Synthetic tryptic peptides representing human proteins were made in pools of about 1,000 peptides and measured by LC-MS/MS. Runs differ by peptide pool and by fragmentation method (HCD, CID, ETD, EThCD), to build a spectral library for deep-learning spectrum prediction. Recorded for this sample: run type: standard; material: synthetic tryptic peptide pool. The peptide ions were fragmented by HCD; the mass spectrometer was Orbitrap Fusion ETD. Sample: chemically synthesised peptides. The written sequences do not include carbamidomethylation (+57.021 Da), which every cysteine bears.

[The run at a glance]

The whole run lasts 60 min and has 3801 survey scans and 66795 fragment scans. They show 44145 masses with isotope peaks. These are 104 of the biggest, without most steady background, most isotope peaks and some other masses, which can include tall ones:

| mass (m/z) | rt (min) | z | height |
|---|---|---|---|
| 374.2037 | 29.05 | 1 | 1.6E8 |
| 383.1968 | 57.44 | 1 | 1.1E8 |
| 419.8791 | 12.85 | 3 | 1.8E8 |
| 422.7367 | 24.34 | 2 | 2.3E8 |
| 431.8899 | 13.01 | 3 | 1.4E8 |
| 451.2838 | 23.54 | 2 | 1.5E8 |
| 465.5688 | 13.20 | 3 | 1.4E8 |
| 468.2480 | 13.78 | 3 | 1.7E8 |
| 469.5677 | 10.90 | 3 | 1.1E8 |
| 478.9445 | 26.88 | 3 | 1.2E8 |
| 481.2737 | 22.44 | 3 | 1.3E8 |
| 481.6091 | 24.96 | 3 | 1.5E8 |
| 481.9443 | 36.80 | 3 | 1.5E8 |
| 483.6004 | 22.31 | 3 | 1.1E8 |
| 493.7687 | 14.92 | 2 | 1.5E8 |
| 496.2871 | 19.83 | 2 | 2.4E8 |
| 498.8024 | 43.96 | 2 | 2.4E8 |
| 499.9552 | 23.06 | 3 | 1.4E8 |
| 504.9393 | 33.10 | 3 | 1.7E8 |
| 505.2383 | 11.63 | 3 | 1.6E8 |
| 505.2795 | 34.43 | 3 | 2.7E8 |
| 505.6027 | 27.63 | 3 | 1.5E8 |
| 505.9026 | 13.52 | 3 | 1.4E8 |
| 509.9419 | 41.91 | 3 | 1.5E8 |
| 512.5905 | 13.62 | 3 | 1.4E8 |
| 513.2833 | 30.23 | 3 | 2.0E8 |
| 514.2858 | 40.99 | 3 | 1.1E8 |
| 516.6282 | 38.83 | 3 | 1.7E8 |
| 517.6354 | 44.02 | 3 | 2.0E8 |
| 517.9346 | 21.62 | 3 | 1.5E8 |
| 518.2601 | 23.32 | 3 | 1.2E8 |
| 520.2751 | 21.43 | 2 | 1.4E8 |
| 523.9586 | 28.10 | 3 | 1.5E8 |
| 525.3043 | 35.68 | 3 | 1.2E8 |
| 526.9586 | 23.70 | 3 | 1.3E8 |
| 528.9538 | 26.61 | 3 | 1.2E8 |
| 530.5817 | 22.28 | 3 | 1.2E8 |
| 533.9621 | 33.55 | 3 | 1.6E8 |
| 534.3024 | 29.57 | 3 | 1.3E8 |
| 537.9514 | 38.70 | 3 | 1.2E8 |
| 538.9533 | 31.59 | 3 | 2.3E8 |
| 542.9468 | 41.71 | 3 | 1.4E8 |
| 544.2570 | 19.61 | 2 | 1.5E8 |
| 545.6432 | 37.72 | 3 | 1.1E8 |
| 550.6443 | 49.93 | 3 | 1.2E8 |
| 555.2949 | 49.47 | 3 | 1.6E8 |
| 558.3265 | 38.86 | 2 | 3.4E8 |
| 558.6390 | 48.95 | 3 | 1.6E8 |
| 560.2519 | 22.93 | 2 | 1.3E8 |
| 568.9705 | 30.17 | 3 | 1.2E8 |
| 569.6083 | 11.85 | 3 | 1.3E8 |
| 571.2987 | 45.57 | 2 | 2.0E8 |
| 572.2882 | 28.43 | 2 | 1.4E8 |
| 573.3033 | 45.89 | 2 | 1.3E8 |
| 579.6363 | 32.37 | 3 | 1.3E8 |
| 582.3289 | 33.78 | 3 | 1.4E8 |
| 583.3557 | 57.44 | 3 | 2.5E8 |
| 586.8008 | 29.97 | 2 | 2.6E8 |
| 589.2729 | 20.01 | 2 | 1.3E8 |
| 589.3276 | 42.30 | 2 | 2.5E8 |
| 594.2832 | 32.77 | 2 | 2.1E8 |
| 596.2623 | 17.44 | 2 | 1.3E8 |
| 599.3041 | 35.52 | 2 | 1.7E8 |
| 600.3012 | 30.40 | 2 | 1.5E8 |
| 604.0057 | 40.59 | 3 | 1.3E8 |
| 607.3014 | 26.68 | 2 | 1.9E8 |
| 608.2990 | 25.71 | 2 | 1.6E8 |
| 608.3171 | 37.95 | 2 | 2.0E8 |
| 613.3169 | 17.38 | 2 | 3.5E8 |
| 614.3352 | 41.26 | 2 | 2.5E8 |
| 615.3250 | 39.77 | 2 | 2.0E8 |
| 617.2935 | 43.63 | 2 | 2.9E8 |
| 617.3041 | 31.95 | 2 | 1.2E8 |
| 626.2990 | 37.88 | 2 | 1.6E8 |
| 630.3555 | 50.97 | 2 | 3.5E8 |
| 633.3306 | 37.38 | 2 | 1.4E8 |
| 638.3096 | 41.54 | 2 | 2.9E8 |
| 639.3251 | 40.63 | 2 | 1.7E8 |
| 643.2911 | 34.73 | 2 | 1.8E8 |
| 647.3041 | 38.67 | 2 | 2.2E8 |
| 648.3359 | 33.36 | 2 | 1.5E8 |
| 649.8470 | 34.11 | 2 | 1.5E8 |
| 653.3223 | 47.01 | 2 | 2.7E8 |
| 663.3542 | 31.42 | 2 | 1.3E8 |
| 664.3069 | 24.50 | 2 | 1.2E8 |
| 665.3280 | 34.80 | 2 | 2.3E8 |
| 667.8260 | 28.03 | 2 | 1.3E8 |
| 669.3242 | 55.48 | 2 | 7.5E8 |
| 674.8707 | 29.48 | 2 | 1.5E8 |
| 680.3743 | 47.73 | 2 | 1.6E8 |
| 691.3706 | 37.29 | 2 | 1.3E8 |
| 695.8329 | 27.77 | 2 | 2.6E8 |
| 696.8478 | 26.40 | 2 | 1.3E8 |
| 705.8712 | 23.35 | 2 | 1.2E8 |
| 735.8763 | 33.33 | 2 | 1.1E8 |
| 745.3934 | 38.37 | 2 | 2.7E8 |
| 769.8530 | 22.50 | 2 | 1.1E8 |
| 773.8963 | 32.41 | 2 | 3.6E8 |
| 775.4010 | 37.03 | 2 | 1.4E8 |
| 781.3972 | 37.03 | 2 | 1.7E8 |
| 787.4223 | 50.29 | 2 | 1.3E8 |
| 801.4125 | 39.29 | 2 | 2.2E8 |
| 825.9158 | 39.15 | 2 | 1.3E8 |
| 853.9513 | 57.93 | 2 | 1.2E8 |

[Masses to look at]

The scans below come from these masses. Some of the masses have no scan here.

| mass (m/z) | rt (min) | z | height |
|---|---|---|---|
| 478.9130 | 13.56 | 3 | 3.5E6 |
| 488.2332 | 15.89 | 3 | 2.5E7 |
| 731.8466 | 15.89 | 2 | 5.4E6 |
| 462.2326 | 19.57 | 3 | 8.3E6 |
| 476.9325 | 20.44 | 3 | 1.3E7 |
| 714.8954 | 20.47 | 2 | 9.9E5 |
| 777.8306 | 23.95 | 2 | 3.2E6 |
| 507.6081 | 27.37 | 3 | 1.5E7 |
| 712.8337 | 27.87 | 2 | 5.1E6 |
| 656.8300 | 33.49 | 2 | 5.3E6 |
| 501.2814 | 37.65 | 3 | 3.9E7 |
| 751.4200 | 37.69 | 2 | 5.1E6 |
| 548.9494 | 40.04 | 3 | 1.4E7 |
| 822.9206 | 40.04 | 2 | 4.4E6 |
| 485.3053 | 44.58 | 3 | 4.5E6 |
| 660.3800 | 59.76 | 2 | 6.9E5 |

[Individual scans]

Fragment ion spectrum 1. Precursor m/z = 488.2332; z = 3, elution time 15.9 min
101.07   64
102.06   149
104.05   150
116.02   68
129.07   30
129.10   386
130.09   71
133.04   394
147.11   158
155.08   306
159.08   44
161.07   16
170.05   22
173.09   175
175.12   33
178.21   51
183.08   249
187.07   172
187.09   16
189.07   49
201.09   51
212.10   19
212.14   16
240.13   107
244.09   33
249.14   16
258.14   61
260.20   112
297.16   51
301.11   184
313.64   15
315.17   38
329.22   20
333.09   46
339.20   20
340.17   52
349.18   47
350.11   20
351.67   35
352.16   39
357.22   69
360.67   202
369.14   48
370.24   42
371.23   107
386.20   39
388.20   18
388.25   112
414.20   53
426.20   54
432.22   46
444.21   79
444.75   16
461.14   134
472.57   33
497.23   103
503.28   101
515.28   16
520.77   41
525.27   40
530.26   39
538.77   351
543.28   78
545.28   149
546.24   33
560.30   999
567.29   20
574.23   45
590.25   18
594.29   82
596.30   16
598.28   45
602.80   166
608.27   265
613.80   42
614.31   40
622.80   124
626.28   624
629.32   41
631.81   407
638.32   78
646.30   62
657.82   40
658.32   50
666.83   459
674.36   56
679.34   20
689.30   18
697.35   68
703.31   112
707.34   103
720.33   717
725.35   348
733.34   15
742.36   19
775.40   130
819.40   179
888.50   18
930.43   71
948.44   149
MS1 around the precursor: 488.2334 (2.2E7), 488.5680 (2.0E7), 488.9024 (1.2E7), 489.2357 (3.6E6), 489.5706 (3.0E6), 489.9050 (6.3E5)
Likeliest peptide: EAGEKEVCGDQIK (prob. 0.99)
Annotated peaks: {"y1": 147.11, "y2": 260.20, "y3": 388.25, "y4": 503.28, "y5": 560.30, "y6": 720.33, "y6 2+": 360.67, "y7": 819.40, "y8": 948.44, "y9 2+": 538.77, "y11 2+": 631.81, "b2": 201.09, "y1-H2O": 129.10, "y1-NH3": 130.09, "y3-H2O": 370.24, "y3-NH3": 371.23, "y5-NH3": 543.28, "y6-NH3": 703.31, "y6-H2O 2+": 351.67, "y6-NH3 2+": 352.16, "y8-H2O": 930.43, "y9-NH3 2+": 530.26, "y10-H2O 2+": 594.29, "y11-H2O 2+": 622.80, "y12-H2O 2+": 658.32, "b2-H2O": 183.08, "b4-H2O": 369.14, "b5-H2O": 497.23, "b6-H2O": 626.28, "b6-H2O 2+": 313.64, "b7-H2O": 725.35, "a1": 102.06, "a2": 173.09, "internal AG": 129.07, "internal GE-CO": 159.08, "internal GE": 187.07, "internal EK-H2O": 240.13, "internal DQ": 244.09, "internal EK": 258.14, "internal GEK-H2O": 297.16, "internal GDQ": 301.11, "internal GEK": 315.17, "internal CGD": 333.09, "internal KEV-H2O": 339.20, "internal KEV": 357.22, "internal AGEK": 386.20, "internal GDQI": 414.20, "internal GEKE": 444.21, "internal CGDQ": 461.14, "imm Q": 101.07, "imm C(cam)": 133.04}

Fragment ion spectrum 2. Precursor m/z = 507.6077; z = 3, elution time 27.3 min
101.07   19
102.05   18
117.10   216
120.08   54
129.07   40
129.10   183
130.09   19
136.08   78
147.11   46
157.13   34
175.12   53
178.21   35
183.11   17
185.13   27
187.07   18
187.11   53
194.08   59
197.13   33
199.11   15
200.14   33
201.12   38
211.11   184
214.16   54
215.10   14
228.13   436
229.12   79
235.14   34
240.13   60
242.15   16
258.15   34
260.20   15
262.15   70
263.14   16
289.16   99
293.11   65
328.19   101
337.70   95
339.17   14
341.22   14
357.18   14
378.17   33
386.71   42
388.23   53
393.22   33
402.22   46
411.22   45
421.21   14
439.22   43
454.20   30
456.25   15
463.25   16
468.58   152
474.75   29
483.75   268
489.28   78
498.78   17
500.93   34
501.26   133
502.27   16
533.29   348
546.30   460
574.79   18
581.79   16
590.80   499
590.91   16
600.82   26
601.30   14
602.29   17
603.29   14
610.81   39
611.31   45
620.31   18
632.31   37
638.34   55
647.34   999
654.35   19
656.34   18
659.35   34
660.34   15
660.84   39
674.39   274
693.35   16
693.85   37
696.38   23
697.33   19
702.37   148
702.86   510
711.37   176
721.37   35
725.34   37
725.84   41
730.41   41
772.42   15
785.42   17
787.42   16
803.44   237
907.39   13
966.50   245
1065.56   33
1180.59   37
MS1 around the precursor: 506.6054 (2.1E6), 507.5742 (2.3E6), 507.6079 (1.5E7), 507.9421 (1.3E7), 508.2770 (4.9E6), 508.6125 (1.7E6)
Likeliest peptide: VQIDVYEKGTVGGR (prob. 0.99)
Annotated peaks: {"y1": 175.12, "y3": 289.16, "y4": 388.23, "y5": 489.28, "y6": 546.30, "y7": 674.39, "y7 2+": 337.70, "y8": 803.44, "y8 2+": 402.22, "y9": 966.50, "y9 2+": 483.75, "y10": 1065.56, "y10 2+": 533.29, "y11": 1180.59, "y11 2+": 590.80, "y12 2+": 647.34, "y13 2+": 711.37, "b2": 228.13, "b3": 341.22, "b4": 456.25, "y8-H2O": 785.42, "y8-H2O 2+": 393.22, "y9-H2O 2+": 474.75, "y11-H2O 2+": 581.79, "y12-H2O 2+": 638.34, "y13-H2O 2+": 702.37, "y13-NH3 2+": 702.86, "b2-NH3": 211.11, "b4-NH3": 439.22, "a2": 200.14, "internal TV-H2O": 183.11, "internal DV-CO": 187.11, "internal TV": 201.12, "internal QI-CO": 214.16, "internal DV": 215.10, "internal ID": 229.12, "internal VY-CO": 235.14, "internal EK-H2O": 240.13, "internal QI": 242.15, "internal EK": 258.15, "internal VY": 263.14, "internal YE": 293.11, "internal IDV": 328.19, "internal QID": 357.18, "internal DVY": 378.17, "internal YEK": 421.21, "imm Q": 101.07, "imm E": 102.05, "imm Y": 136.08}

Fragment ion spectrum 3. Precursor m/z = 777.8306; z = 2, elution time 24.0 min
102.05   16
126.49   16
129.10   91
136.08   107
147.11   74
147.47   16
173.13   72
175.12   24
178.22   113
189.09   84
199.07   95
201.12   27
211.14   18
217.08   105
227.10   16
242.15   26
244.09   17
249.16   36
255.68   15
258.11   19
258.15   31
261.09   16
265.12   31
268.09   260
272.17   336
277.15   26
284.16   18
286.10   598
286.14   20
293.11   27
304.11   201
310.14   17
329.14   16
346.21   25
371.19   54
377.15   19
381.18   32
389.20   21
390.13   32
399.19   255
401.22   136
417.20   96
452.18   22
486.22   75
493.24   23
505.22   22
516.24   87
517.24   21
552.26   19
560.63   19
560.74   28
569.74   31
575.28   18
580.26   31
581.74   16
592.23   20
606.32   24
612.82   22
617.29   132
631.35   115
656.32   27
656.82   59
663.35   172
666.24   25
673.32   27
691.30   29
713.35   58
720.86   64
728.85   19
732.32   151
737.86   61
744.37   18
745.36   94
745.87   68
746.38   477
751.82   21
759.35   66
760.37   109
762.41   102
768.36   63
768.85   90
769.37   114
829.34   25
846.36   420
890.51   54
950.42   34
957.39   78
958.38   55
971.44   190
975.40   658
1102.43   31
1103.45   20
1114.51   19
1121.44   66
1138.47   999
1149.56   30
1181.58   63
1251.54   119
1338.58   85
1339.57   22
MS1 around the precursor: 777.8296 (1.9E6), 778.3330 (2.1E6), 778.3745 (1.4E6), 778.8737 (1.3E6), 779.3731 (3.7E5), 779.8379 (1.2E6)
Likeliest peptide: DTSLYENDTDEPR (prob. 0.99)
Annotated peaks: {"y1": 175.12, "y2": 272.17, "y3": 401.22, "y4": 516.24, "y5": 617.29, "y6": 732.32, "y7": 846.36, "y8": 975.40, "y9": 1138.47, "y9 2+": 569.74, "y10": 1251.54, "y11": 1338.58, "b2": 217.08, "b3": 304.11, "b4": 417.20, "b5": 580.26, "y7-NH3": 829.34, "y8-H2O": 957.39, "y8-NH3": 958.38, "y9-NH3": 1121.44, "y9-H2O 2+": 560.74, "b2-H2O": 199.07, "b3-H2O": 286.10, "b4-H2O": 399.19, "b6-H2O": 691.30, "a2": 189.09, "a4": 389.20, "a5": 552.26, "internal SL-CO": 173.13, "internal SL": 201.12, "internal EP": 227.10, "internal EN": 244.09, "internal LY-CO": 249.16, "internal YE-CO": 265.12, "internal LY": 277.15, "internal YE": 293.11, "imm E": 102.05, "imm Y": 136.08, "y4 isotope": 517.24, "y11 isotope": 1339.57}

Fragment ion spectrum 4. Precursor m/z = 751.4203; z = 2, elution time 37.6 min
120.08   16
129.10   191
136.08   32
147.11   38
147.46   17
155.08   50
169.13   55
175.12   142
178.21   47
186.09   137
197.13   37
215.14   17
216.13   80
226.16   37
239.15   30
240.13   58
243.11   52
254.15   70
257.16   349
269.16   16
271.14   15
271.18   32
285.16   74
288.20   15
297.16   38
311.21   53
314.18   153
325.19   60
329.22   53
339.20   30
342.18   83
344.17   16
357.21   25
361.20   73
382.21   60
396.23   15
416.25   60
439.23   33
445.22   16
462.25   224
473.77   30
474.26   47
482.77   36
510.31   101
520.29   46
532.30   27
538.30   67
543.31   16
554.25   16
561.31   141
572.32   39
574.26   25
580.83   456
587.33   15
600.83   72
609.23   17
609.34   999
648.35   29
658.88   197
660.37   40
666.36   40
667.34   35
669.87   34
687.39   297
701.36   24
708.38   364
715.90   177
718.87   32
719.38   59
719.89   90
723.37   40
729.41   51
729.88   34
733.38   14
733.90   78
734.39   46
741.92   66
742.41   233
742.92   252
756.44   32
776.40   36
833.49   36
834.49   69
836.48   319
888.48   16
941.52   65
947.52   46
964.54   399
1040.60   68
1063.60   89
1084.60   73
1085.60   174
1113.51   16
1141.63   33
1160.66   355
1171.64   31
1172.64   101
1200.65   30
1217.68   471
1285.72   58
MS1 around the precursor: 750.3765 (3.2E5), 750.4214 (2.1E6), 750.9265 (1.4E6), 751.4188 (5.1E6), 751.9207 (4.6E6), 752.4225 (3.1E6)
Likeliest peptide: AGGVGPVQKFVTWR (prob. 0.99)
Annotated peaks: {"y1": 175.12, "y2": 361.20, "y3": 462.25, "y4": 561.31, "y5": 708.38, "y6": 836.48, "y7": 964.54, "y7 2+": 482.77, "y8": 1063.60, "y8 2+": 532.30, "y9": 1160.66, "y9 2+": 580.83, "y10": 1217.68, "y10 2+": 609.34, "y11 2+": 658.88, "y12 2+": 687.39, "y13 2+": 715.90, "b3": 186.09, "b4": 285.16, "b5": 342.18, "b6": 439.23, "b7": 538.30, "b8": 666.36, "b10": 941.52, "b11": 1040.60, "b12": 1141.63, "y2-NH3": 344.17, "y3-NH3": 445.22, "y4-H2O": 543.31, "y7-NH3": 947.52, "y7-H2O 2+": 473.77, "y7-NH3 2+": 474.26, "y9-NH3 2+": 572.32, "y10-NH3": 1200.65, "y10-NH3 2+": 600.83, "b7-H2O": 520.29, "b8-H2O": 648.35, "a4": 257.16, "a5": 314.18, "a7": 510.31, "precursor-H2O 2+": 742.41, "internal GP": 155.08, "internal PV-CO": 169.13, "internal PV": 197.13, "internal VGP": 254.15, "internal GGVG": 271.14, "internal PVQ": 325.19, "internal GPVQ": 382.21, "imm F": 120.08, "precursor-H2O 2+ isotope": 742.92}
Apparently also in the isolation window: SKLSPVLDGVSELR, charge 2, m/z 750.43; its peaks: b2 216.13, y2 288.20, b3 329.22, b4 416.25, y6 660.37, y8 888.48, y10 1084.60, y11 1171.64

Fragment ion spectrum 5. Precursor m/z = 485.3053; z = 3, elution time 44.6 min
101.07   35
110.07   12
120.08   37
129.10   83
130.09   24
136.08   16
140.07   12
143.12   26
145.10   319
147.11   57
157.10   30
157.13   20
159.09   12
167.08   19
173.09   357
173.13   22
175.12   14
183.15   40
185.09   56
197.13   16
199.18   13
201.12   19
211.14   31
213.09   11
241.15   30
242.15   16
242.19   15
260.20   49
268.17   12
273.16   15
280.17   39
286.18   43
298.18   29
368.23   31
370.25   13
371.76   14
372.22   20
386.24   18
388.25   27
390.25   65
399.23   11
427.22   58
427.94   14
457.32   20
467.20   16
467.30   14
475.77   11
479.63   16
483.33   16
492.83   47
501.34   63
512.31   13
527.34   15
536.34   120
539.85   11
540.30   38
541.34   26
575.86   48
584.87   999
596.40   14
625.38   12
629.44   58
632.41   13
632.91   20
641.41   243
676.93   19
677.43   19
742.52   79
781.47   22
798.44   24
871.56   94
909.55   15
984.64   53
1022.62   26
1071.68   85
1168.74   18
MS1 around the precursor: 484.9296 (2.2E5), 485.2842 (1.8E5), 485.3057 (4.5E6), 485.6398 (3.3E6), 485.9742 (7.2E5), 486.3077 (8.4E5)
Likeliest peptide: TALPSLELKLQLK (prob. 0.99)
Annotated peaks: {"y1": 147.11, "y2": 260.20, "y3": 388.25, "y4": 501.34, "y5": 629.44, "y6": 742.52, "y6 2+": 371.76, "y7": 871.56, "y8": 984.64, "y8 2+": 492.83, "y9": 1071.68, "y9 2+": 536.34, "y10": 1168.74, "y10 2+": 584.87, "y10 3+": 390.25, "y11 2+": 641.41, "y11 3+": 427.94, "y12 2+": 676.93, "b2": 173.09, "b3": 286.18, "y1-H2O": 129.10, "y1-NH3": 130.09, "y2-H2O": 242.19, "y3-H2O": 370.25, "y4-H2O": 483.33, "y9-H2O 2+": 527.34, "y10-H2O 2+": 575.86, "y11-H2O 2+": 632.41, "b3-H2O": 268.17, "a2": 145.10, "precursor-NH3 3+": 479.63, "internal PS-CO": 157.10, "internal PS-H2O": 167.08, "internal SL-CO": 173.13, "internal LP-CO": 183.15, "internal PS": 185.09, "internal SL": 201.12, "internal LP": 211.14, "internal LQ": 242.15, "internal LPS-H2O": 280.17, "internal LPS": 298.18, "internal PSLE": 427.22, "internal PSLEL": 540.30, "imm Q": 101.07, "y12 2+ isotope": 677.43}

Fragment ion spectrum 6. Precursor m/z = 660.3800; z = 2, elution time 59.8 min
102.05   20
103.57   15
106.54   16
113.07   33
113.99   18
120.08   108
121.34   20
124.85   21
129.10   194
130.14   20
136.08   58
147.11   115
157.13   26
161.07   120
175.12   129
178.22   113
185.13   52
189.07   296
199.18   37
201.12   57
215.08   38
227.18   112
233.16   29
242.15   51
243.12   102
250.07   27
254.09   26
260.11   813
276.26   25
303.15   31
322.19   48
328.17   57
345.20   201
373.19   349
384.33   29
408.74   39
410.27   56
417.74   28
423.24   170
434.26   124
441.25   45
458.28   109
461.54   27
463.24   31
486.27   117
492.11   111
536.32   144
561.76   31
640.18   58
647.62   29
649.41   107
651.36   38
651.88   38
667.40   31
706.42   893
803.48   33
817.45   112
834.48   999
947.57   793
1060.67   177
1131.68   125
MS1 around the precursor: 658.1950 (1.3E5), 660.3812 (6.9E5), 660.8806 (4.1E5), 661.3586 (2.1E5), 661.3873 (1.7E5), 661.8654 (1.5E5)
Likeliest peptide: GMALLQGLLTFR (prob. 0.99)
Annotated peaks: {"y1": 175.12, "y2": 322.19, "y3": 423.24, "y4": 536.32, "y5": 649.41, "y6": 706.42, "y7": 834.48, "y8": 947.57, "b2": 189.07, "b3": 260.11, "b4": 373.19, "b5": 486.27, "y7-NH3": 817.45, "y7-H2O 2+": 408.74, "a2": 161.07, "a4": 345.20, "a5": 458.28, "internal AL-CO": 157.13, "internal AL": 185.13, "internal LL-CO": 199.18, "internal LL": 227.18, "internal LQ": 242.15, "imm F": 120.08}

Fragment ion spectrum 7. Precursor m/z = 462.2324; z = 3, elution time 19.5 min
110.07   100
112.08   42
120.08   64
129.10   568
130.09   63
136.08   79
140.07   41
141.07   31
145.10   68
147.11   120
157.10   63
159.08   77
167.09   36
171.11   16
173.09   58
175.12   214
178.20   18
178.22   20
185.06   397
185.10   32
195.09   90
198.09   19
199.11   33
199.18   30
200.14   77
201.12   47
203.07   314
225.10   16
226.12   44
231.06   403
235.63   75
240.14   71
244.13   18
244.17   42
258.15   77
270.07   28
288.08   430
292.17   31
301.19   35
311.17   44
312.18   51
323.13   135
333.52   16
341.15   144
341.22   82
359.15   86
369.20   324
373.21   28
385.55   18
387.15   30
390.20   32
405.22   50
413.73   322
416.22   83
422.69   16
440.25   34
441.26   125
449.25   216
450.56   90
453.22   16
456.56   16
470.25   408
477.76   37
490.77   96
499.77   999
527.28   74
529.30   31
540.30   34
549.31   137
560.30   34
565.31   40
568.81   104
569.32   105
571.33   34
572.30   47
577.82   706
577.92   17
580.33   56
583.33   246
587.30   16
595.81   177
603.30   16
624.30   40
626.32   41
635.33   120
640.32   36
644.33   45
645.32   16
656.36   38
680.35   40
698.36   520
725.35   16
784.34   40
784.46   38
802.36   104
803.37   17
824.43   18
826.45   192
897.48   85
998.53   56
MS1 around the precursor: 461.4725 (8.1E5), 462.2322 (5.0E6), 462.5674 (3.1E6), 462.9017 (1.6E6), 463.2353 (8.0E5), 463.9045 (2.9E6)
Likeliest peptide: DDGVTAKDLTGHR (prob. 0.99)
Annotated peaks: {"y1": 175.12, "y2": 312.18, "y3": 369.20, "y3 2+": 185.10, "y4": 470.25, "y4 2+": 235.63, "y5": 583.33, "y5 2+": 292.17, "y6": 698.36, "y7": 826.45, "y7 2+": 413.73, "y8": 897.48, "y8 2+": 449.25, "y9": 998.53, "y9 2+": 499.77, "y10 2+": 549.31, "y11 2+": 577.82, "y11 3+": 385.55, "y12 2+": 635.33, "b2": 231.06, "b3": 288.08, "b4": 387.15, "b8": 802.36, "y4-NH3": 453.22, "y6-H2O": 680.35, "y7-NH3 2+": 405.22, "y8-H2O 2+": 440.25, "y9-H2O 2+": 490.77, "y10-H2O 2+": 540.30, "y11-H2O 2+": 568.81, "y12-H2O 2+": 626.32, "b3-H2O": 270.07, "b8-H2O": 784.34, "a2": 203.07, "a4": 359.15, "internal GV-CO": 129.10, "internal TG-H2O": 141.07, "internal TA-CO": 145.10, "internal GV": 157.10, "internal TG": 159.08, "internal GH-CO": 167.09, "internal TA": 173.09, "internal GH": 195.09, "internal AK": 200.14, "internal VT": 201.12, "internal GVT-H2O": 240.14, "internal KD": 244.13, "internal GVT": 258.15, "internal TAK": 301.19, "internal TAKD": 416.22, "imm H": 110.07, "y11-H2O 2+ isotope": 569.32, "b8 isotope": 803.37}

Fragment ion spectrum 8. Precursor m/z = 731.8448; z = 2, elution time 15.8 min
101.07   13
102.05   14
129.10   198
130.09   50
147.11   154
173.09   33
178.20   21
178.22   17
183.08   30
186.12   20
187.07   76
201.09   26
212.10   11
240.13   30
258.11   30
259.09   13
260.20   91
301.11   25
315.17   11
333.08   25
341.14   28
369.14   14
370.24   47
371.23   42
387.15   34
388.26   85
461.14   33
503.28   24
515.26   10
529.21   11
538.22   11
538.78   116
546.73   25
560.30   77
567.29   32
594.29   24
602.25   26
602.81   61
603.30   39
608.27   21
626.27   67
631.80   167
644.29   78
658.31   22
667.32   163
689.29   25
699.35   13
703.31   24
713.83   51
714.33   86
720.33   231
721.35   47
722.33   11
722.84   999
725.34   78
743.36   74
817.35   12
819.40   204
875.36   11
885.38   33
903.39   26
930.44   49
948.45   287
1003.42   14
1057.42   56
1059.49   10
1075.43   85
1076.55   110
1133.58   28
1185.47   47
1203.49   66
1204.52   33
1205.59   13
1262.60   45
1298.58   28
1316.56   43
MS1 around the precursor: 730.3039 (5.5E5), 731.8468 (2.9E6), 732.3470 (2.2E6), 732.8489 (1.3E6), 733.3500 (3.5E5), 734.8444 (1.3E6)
The same neutral mass as scan 1, in a different charge state and at about the same time. Recurring here: scan 1's y3, y4, y5, y6, y7, y8, y9 2+ and y11 2+.
Likeliest peptide: EAGEKEVCGDQIK (prob. 0.99)
Annotated peaks: {"y1": 147.11, "y2": 260.20, "y3": 388.26, "y4": 503.28, "y5": 560.30, "y6": 720.33, "y7": 819.40, "y8": 948.45, "y9 2+": 538.78, "y10": 1205.59, "y10 2+": 603.30, "y11": 1262.60, "y11 2+": 631.80, "y12 2+": 667.32, "b2": 201.09, "b3": 258.11, "b4": 387.15, "b6": 644.29, "b7": 743.36, "b8": 903.39, "b10": 1075.43, "b10 2+": 538.22, "b11": 1203.49, "b11 2+": 602.25, "y1-H2O": 129.10, "y1-NH3": 130.09, "y3-H2O": 370.24, "y3-NH3": 371.23, "y6-NH3": 703.31, "y8-H2O": 930.44, "y10-H2O 2+": 594.29, "y12-H2O 2+": 658.31, "b2-H2O": 183.08, "b4-H2O": 369.14, "b6-H2O": 626.27, "b7-H2O": 725.34, "b8-H2O": 885.38, "b10-H2O": 1057.42, "b10-H2O 2+": 529.21, "a1": 102.05, "a2": 173.09, "precursor-H2O 2+": 722.84, "internal GE": 187.07, "internal GDQ": 301.11, "internal GEK": 315.17, "internal CGD": 333.08, "internal CGDQ": 461.14, "imm Q": 101.07, "y6 isotope": 721.35, "b11 isotope": 1204.52}

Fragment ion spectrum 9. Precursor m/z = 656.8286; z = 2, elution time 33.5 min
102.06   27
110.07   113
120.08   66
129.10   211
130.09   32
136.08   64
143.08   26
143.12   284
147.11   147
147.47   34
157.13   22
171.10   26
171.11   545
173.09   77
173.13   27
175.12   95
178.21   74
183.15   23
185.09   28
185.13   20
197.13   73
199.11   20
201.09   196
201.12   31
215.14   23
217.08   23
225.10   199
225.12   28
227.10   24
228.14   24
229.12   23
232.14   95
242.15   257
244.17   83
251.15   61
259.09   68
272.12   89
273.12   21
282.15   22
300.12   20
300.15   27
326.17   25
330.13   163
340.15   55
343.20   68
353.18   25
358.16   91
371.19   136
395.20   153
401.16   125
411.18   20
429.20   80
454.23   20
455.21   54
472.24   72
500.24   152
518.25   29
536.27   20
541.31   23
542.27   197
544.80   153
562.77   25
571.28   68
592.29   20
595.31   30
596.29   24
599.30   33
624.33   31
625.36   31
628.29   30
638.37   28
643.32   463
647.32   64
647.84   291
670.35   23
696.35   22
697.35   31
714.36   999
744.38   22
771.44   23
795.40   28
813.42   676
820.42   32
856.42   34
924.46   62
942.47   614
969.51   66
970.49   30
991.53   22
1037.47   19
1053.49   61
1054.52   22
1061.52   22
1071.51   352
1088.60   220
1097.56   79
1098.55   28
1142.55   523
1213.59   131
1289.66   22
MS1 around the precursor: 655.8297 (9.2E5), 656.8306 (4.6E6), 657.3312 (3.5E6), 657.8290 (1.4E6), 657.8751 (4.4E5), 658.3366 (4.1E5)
Likeliest peptide: VAAEEVATFYGR (prob. 0.99)
Annotated peaks: {"y1": 175.12, "y2": 232.14, "y3": 395.20, "y4": 542.27, "y5": 643.32, "y6": 714.36, "y7": 813.42, "y8": 942.47, "y9": 1071.51, "y10": 1142.55, "y11": 1213.59, "b2": 171.11, "b3": 242.15, "b4": 371.19, "b5": 500.24, "b6": 599.30, "y6-H2O": 696.35, "y8-H2O": 924.46, "y9-H2O": 1053.49, "y10-H2O 2+": 562.77, "b4-H2O": 353.18, "a2": 143.12, "a4": 343.20, "a5": 472.24, "internal AA": 143.08, "internal AT": 173.09, "internal AE": 201.09, "internal EV-CO": 201.12, "internal EV": 229.12, "internal EE": 259.09, "internal AAE": 272.12, "internal EVA-H2O": 282.15, "internal EVA": 300.15, "internal AEE": 330.13, "internal EEV-H2O": 340.15, "internal EEV": 358.16, "internal AAEE": 401.16, "internal AEEV": 429.20, "imm E": 102.06, "imm F": 120.08, "imm Y": 136.08}

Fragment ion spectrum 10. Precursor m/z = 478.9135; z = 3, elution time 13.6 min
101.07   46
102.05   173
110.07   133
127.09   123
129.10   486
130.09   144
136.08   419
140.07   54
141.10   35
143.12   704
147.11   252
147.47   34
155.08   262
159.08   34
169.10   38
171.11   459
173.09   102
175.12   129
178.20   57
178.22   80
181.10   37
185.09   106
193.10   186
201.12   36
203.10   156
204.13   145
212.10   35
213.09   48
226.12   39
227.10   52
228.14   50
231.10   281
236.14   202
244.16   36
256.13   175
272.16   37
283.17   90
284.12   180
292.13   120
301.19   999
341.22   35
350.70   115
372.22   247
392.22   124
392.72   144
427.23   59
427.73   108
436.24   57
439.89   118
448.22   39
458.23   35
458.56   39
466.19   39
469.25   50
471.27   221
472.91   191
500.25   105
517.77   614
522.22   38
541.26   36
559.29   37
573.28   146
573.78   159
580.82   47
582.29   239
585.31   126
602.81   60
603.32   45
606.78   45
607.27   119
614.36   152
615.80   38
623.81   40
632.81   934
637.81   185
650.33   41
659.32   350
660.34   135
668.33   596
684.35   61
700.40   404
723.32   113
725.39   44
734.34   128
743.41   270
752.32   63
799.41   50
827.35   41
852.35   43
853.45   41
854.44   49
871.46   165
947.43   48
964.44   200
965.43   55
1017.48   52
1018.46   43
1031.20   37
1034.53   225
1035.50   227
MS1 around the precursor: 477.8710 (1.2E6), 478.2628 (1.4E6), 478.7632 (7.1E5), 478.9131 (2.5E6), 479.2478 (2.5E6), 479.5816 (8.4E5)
Likeliest peptide: VATEYQENKAPGK (prob. 0.99)
Annotated peaks: {"y1": 147.11, "y2": 204.13, "y3": 301.19, "y4": 372.22, "y6": 614.36, "y7": 743.41, "y8": 871.46, "y8 2+": 436.24, "y9": 1034.53, "y9 2+": 517.77, "y10 2+": 582.29, "y11 2+": 632.81, "y12 2+": 668.33, "b2": 171.11, "b3": 272.16, "y1-H2O": 129.10, "y1-NH3": 130.09, "y3-H2O": 283.17, "y7-H2O": 725.39, "y8-H2O": 853.45, "y8-NH3": 854.44, "y8-H2O 2+": 427.23, "y8-NH3 2+": 427.73, "y10-H2O 2+": 573.28, "y10-NH3 2+": 573.78, "y11-H2O 2+": 623.81, "y12-H2O 2+": 659.32, "a2": 143.12, "a3": 244.16, "precursor-H2O 3+": 472.91, "internal PG-CO": 127.09, "internal AP-CO": 141.10, "internal PG": 155.08, "internal AP": 169.10, "internal AT": 173.09, "internal TE-CO": 203.10, "internal TE-H2O": 213.09, "internal APG": 226.12, "internal TE": 231.10, "internal YQ": 292.13, "internal QENK": 500.25, "internal TEYQ": 522.22, "imm Q": 101.07, "imm E": 102.05, "imm Y": 136.08}

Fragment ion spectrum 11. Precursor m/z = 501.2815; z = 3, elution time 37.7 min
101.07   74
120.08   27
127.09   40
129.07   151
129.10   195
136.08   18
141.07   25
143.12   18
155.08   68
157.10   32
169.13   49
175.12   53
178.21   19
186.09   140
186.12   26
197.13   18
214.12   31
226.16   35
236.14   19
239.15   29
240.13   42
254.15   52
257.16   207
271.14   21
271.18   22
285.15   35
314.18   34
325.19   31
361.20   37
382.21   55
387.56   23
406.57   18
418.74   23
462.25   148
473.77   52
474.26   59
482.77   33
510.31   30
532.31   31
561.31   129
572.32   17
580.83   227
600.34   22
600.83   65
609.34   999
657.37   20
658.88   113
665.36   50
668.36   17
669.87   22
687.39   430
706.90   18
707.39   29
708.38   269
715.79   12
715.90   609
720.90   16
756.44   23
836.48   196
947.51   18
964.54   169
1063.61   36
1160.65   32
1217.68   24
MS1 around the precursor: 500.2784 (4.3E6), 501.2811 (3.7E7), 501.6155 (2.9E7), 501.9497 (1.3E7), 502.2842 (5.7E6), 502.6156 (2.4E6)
Same neutral mass as scan 4, at another charge and at about the same time. Shared peaks include scan 4's y8 2+, y9, y9 2+, y10, y10 2+, y11 2+, y12 2+ and y13 2+.
Likeliest peptide: AGGVGPVQKFVTWR (prob. 0.99)
Annotated peaks: {"y1": 175.12, "y2": 361.20, "y3": 462.25, "y4": 561.31, "y5": 708.38, "y6": 836.48, "y6 2+": 418.74, "y7": 964.54, "y7 2+": 482.77, "y8": 1063.61, "y8 2+": 532.31, "y9": 1160.65, "y9 2+": 580.83, "y10": 1217.68, "y10 2+": 609.34, "y11 2+": 658.88, "y12 2+": 687.39, "y13 2+": 715.90, "b2": 129.07, "b3": 186.09, "b4": 285.15, "y7-NH3": 947.51, "y7-H2O 2+": 473.77, "y7-NH3 2+": 474.26, "y9-NH3 2+": 572.32, "y10-H2O 2+": 600.34, "y10-NH3 2+": 600.83, "y13-H2O 2+": 706.90, "a2": 101.07, "a4": 257.16, "internal GP-CO": 127.09, "internal GV-CO": 129.10, "internal GP": 155.08, "internal GV": 157.10, "internal PV-CO": 169.13, "internal PV": 197.13, "internal GGV": 214.12, "internal VGP": 254.15, "internal GGVG": 271.14, "internal PVQ": 325.19, "internal GPVQ": 382.21, "imm F": 120.08, "y13-H2O 2+ isotope": 707.39}

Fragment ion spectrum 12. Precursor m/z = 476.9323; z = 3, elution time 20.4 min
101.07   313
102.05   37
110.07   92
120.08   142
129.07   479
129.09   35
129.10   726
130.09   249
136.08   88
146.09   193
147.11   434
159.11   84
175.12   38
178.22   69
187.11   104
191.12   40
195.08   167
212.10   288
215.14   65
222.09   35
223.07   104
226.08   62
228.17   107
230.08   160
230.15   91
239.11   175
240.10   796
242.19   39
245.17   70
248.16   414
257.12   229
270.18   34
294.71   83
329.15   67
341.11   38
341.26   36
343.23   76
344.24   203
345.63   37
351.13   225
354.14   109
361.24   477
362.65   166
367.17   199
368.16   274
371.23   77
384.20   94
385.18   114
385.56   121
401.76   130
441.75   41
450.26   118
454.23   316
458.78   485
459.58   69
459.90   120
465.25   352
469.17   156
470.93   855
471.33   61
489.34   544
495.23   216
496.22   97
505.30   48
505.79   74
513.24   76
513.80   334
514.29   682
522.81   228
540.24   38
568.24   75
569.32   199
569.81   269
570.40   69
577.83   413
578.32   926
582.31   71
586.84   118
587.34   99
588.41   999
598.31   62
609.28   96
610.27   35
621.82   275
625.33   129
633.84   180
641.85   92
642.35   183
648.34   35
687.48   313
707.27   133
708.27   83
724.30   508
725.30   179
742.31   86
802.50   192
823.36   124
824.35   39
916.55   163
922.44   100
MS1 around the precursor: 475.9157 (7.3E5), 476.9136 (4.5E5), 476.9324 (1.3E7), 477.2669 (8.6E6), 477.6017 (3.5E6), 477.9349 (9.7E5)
Likeliest peptide: QQQQNDVVKLTK (prob. 0.99)
Annotated peaks: {"y1": 147.11, "y2": 248.16, "y3": 361.24, "y4": 489.34, "y4 2+": 245.17, "y5": 588.41, "y5 2+": 294.71, "y6": 687.48, "y6 2+": 344.24, "y7": 802.50, "y7 2+": 401.76, "y8": 916.55, "y8 2+": 458.78, "y9 2+": 522.81, "b2": 257.12, "b3": 385.18, "b4": 513.24, "b6": 742.31, "y1-H2O": 129.10, "y1-NH3": 130.09, "y2-H2O": 230.15, "y3-H2O": 343.23, "y4-H2O": 471.33, "y5-H2O": 570.40, "y8-NH3 2+": 450.26, "y9-H2O 2+": 513.80, "y9-NH3 2+": 514.29, "y10-H2O 2+": 577.83, "y10-NH3 2+": 578.32, "y11-NH3 2+": 642.35, "b2-H2O": 239.11, "b2-NH3": 240.10, "b3-H2O": 367.17, "b3-NH3": 368.16, "b4-H2O": 495.23, "b5-H2O": 609.28, "b6-H2O": 724.30, "b7-H2O": 823.36, "b7-NH3": 824.35, "b8-H2O": 922.44, "b10-H2O 2+": 582.31, "a1": 101.07, "precursor-H2O 3+": 470.93, "internal LT": 215.14, "internal VK": 228.17, "internal ND": 230.08, "internal KL": 242.19, "internal NDV": 329.15, "internal VKL": 341.26, "b4-H2O isotope": 496.22, "b6-H2O isotope": 725.30}

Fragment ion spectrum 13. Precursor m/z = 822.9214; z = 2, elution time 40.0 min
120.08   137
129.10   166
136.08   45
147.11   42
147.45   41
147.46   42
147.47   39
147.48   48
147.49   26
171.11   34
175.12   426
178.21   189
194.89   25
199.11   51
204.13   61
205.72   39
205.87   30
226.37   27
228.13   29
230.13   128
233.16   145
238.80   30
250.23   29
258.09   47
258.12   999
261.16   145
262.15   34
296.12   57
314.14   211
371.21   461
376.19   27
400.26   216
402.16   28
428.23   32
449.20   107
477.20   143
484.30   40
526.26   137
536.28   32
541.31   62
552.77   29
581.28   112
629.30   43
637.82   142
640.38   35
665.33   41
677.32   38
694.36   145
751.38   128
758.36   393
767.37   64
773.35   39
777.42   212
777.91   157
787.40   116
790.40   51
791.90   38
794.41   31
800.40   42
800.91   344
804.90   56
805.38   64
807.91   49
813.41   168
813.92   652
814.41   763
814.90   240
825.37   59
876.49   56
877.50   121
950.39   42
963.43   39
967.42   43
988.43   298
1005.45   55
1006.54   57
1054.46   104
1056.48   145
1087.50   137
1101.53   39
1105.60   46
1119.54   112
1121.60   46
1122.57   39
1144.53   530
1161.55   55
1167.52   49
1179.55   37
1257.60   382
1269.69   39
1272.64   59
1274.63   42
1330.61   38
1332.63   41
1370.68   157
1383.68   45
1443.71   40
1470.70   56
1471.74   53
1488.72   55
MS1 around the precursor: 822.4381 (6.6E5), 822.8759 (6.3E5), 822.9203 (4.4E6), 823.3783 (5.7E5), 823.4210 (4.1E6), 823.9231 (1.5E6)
Likeliest peptide: AWILGVYCRTYSR (prob. 0.99)
Annotated peaks: {"y1": 175.12, "y2": 262.15, "y4": 526.26, "y7": 1005.45, "y8 2+": 552.77, "y9": 1161.55, "y9 2+": 581.28, "y10": 1274.63, "y10 2+": 637.82, "y11 2+": 694.36, "y12 2+": 787.40, "b2": 258.12, "b3": 371.21, "b4": 484.30, "b5": 541.31, "b6": 640.38, "b11": 1383.68, "b12": 1470.70, "y5-NH3": 665.33, "y6-NH3": 825.37, "y7-NH3": 988.43, "y8-NH3": 1087.50, "y9-NH3": 1144.53, "y10-NH3": 1257.60, "y10-NH3 2+": 629.30, "y11-NH3": 1370.68, "a2": 230.13, "precursor-H2O 2+": 813.92, "precursor-NH3 2+": 814.41, "internal LG": 171.11, "imm Y": 136.08}

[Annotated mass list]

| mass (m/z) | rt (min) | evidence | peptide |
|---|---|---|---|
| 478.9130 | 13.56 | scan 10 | VATEYQENKAPGK |
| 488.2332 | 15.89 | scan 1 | EAGEKEVCGDQIK |
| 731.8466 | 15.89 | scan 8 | EAGEKEVCGDQIK |
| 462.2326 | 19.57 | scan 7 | DDGVTAKDLTGHR |
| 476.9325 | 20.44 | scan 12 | QQQQNDVVKLTK |
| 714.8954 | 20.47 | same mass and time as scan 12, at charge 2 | QQQQNDVVKLTK |
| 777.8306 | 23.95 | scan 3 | DTSLYENDTDEPR |
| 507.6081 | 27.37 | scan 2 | VQIDVYEKGTVGGR |
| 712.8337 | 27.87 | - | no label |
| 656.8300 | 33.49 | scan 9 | VAAEEVATFYGR |
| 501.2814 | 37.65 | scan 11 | AGGVGPVQKFVTWR |
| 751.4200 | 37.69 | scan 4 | AGGVGPVQKFVTWR |
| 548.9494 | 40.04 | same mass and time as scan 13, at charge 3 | AWILGVYCRTYSR |
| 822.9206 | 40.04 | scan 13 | AWILGVYCRTYSR |
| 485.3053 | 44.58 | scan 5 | TALPSLELKLQLK |
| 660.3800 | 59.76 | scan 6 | GMALLQGLLTFR |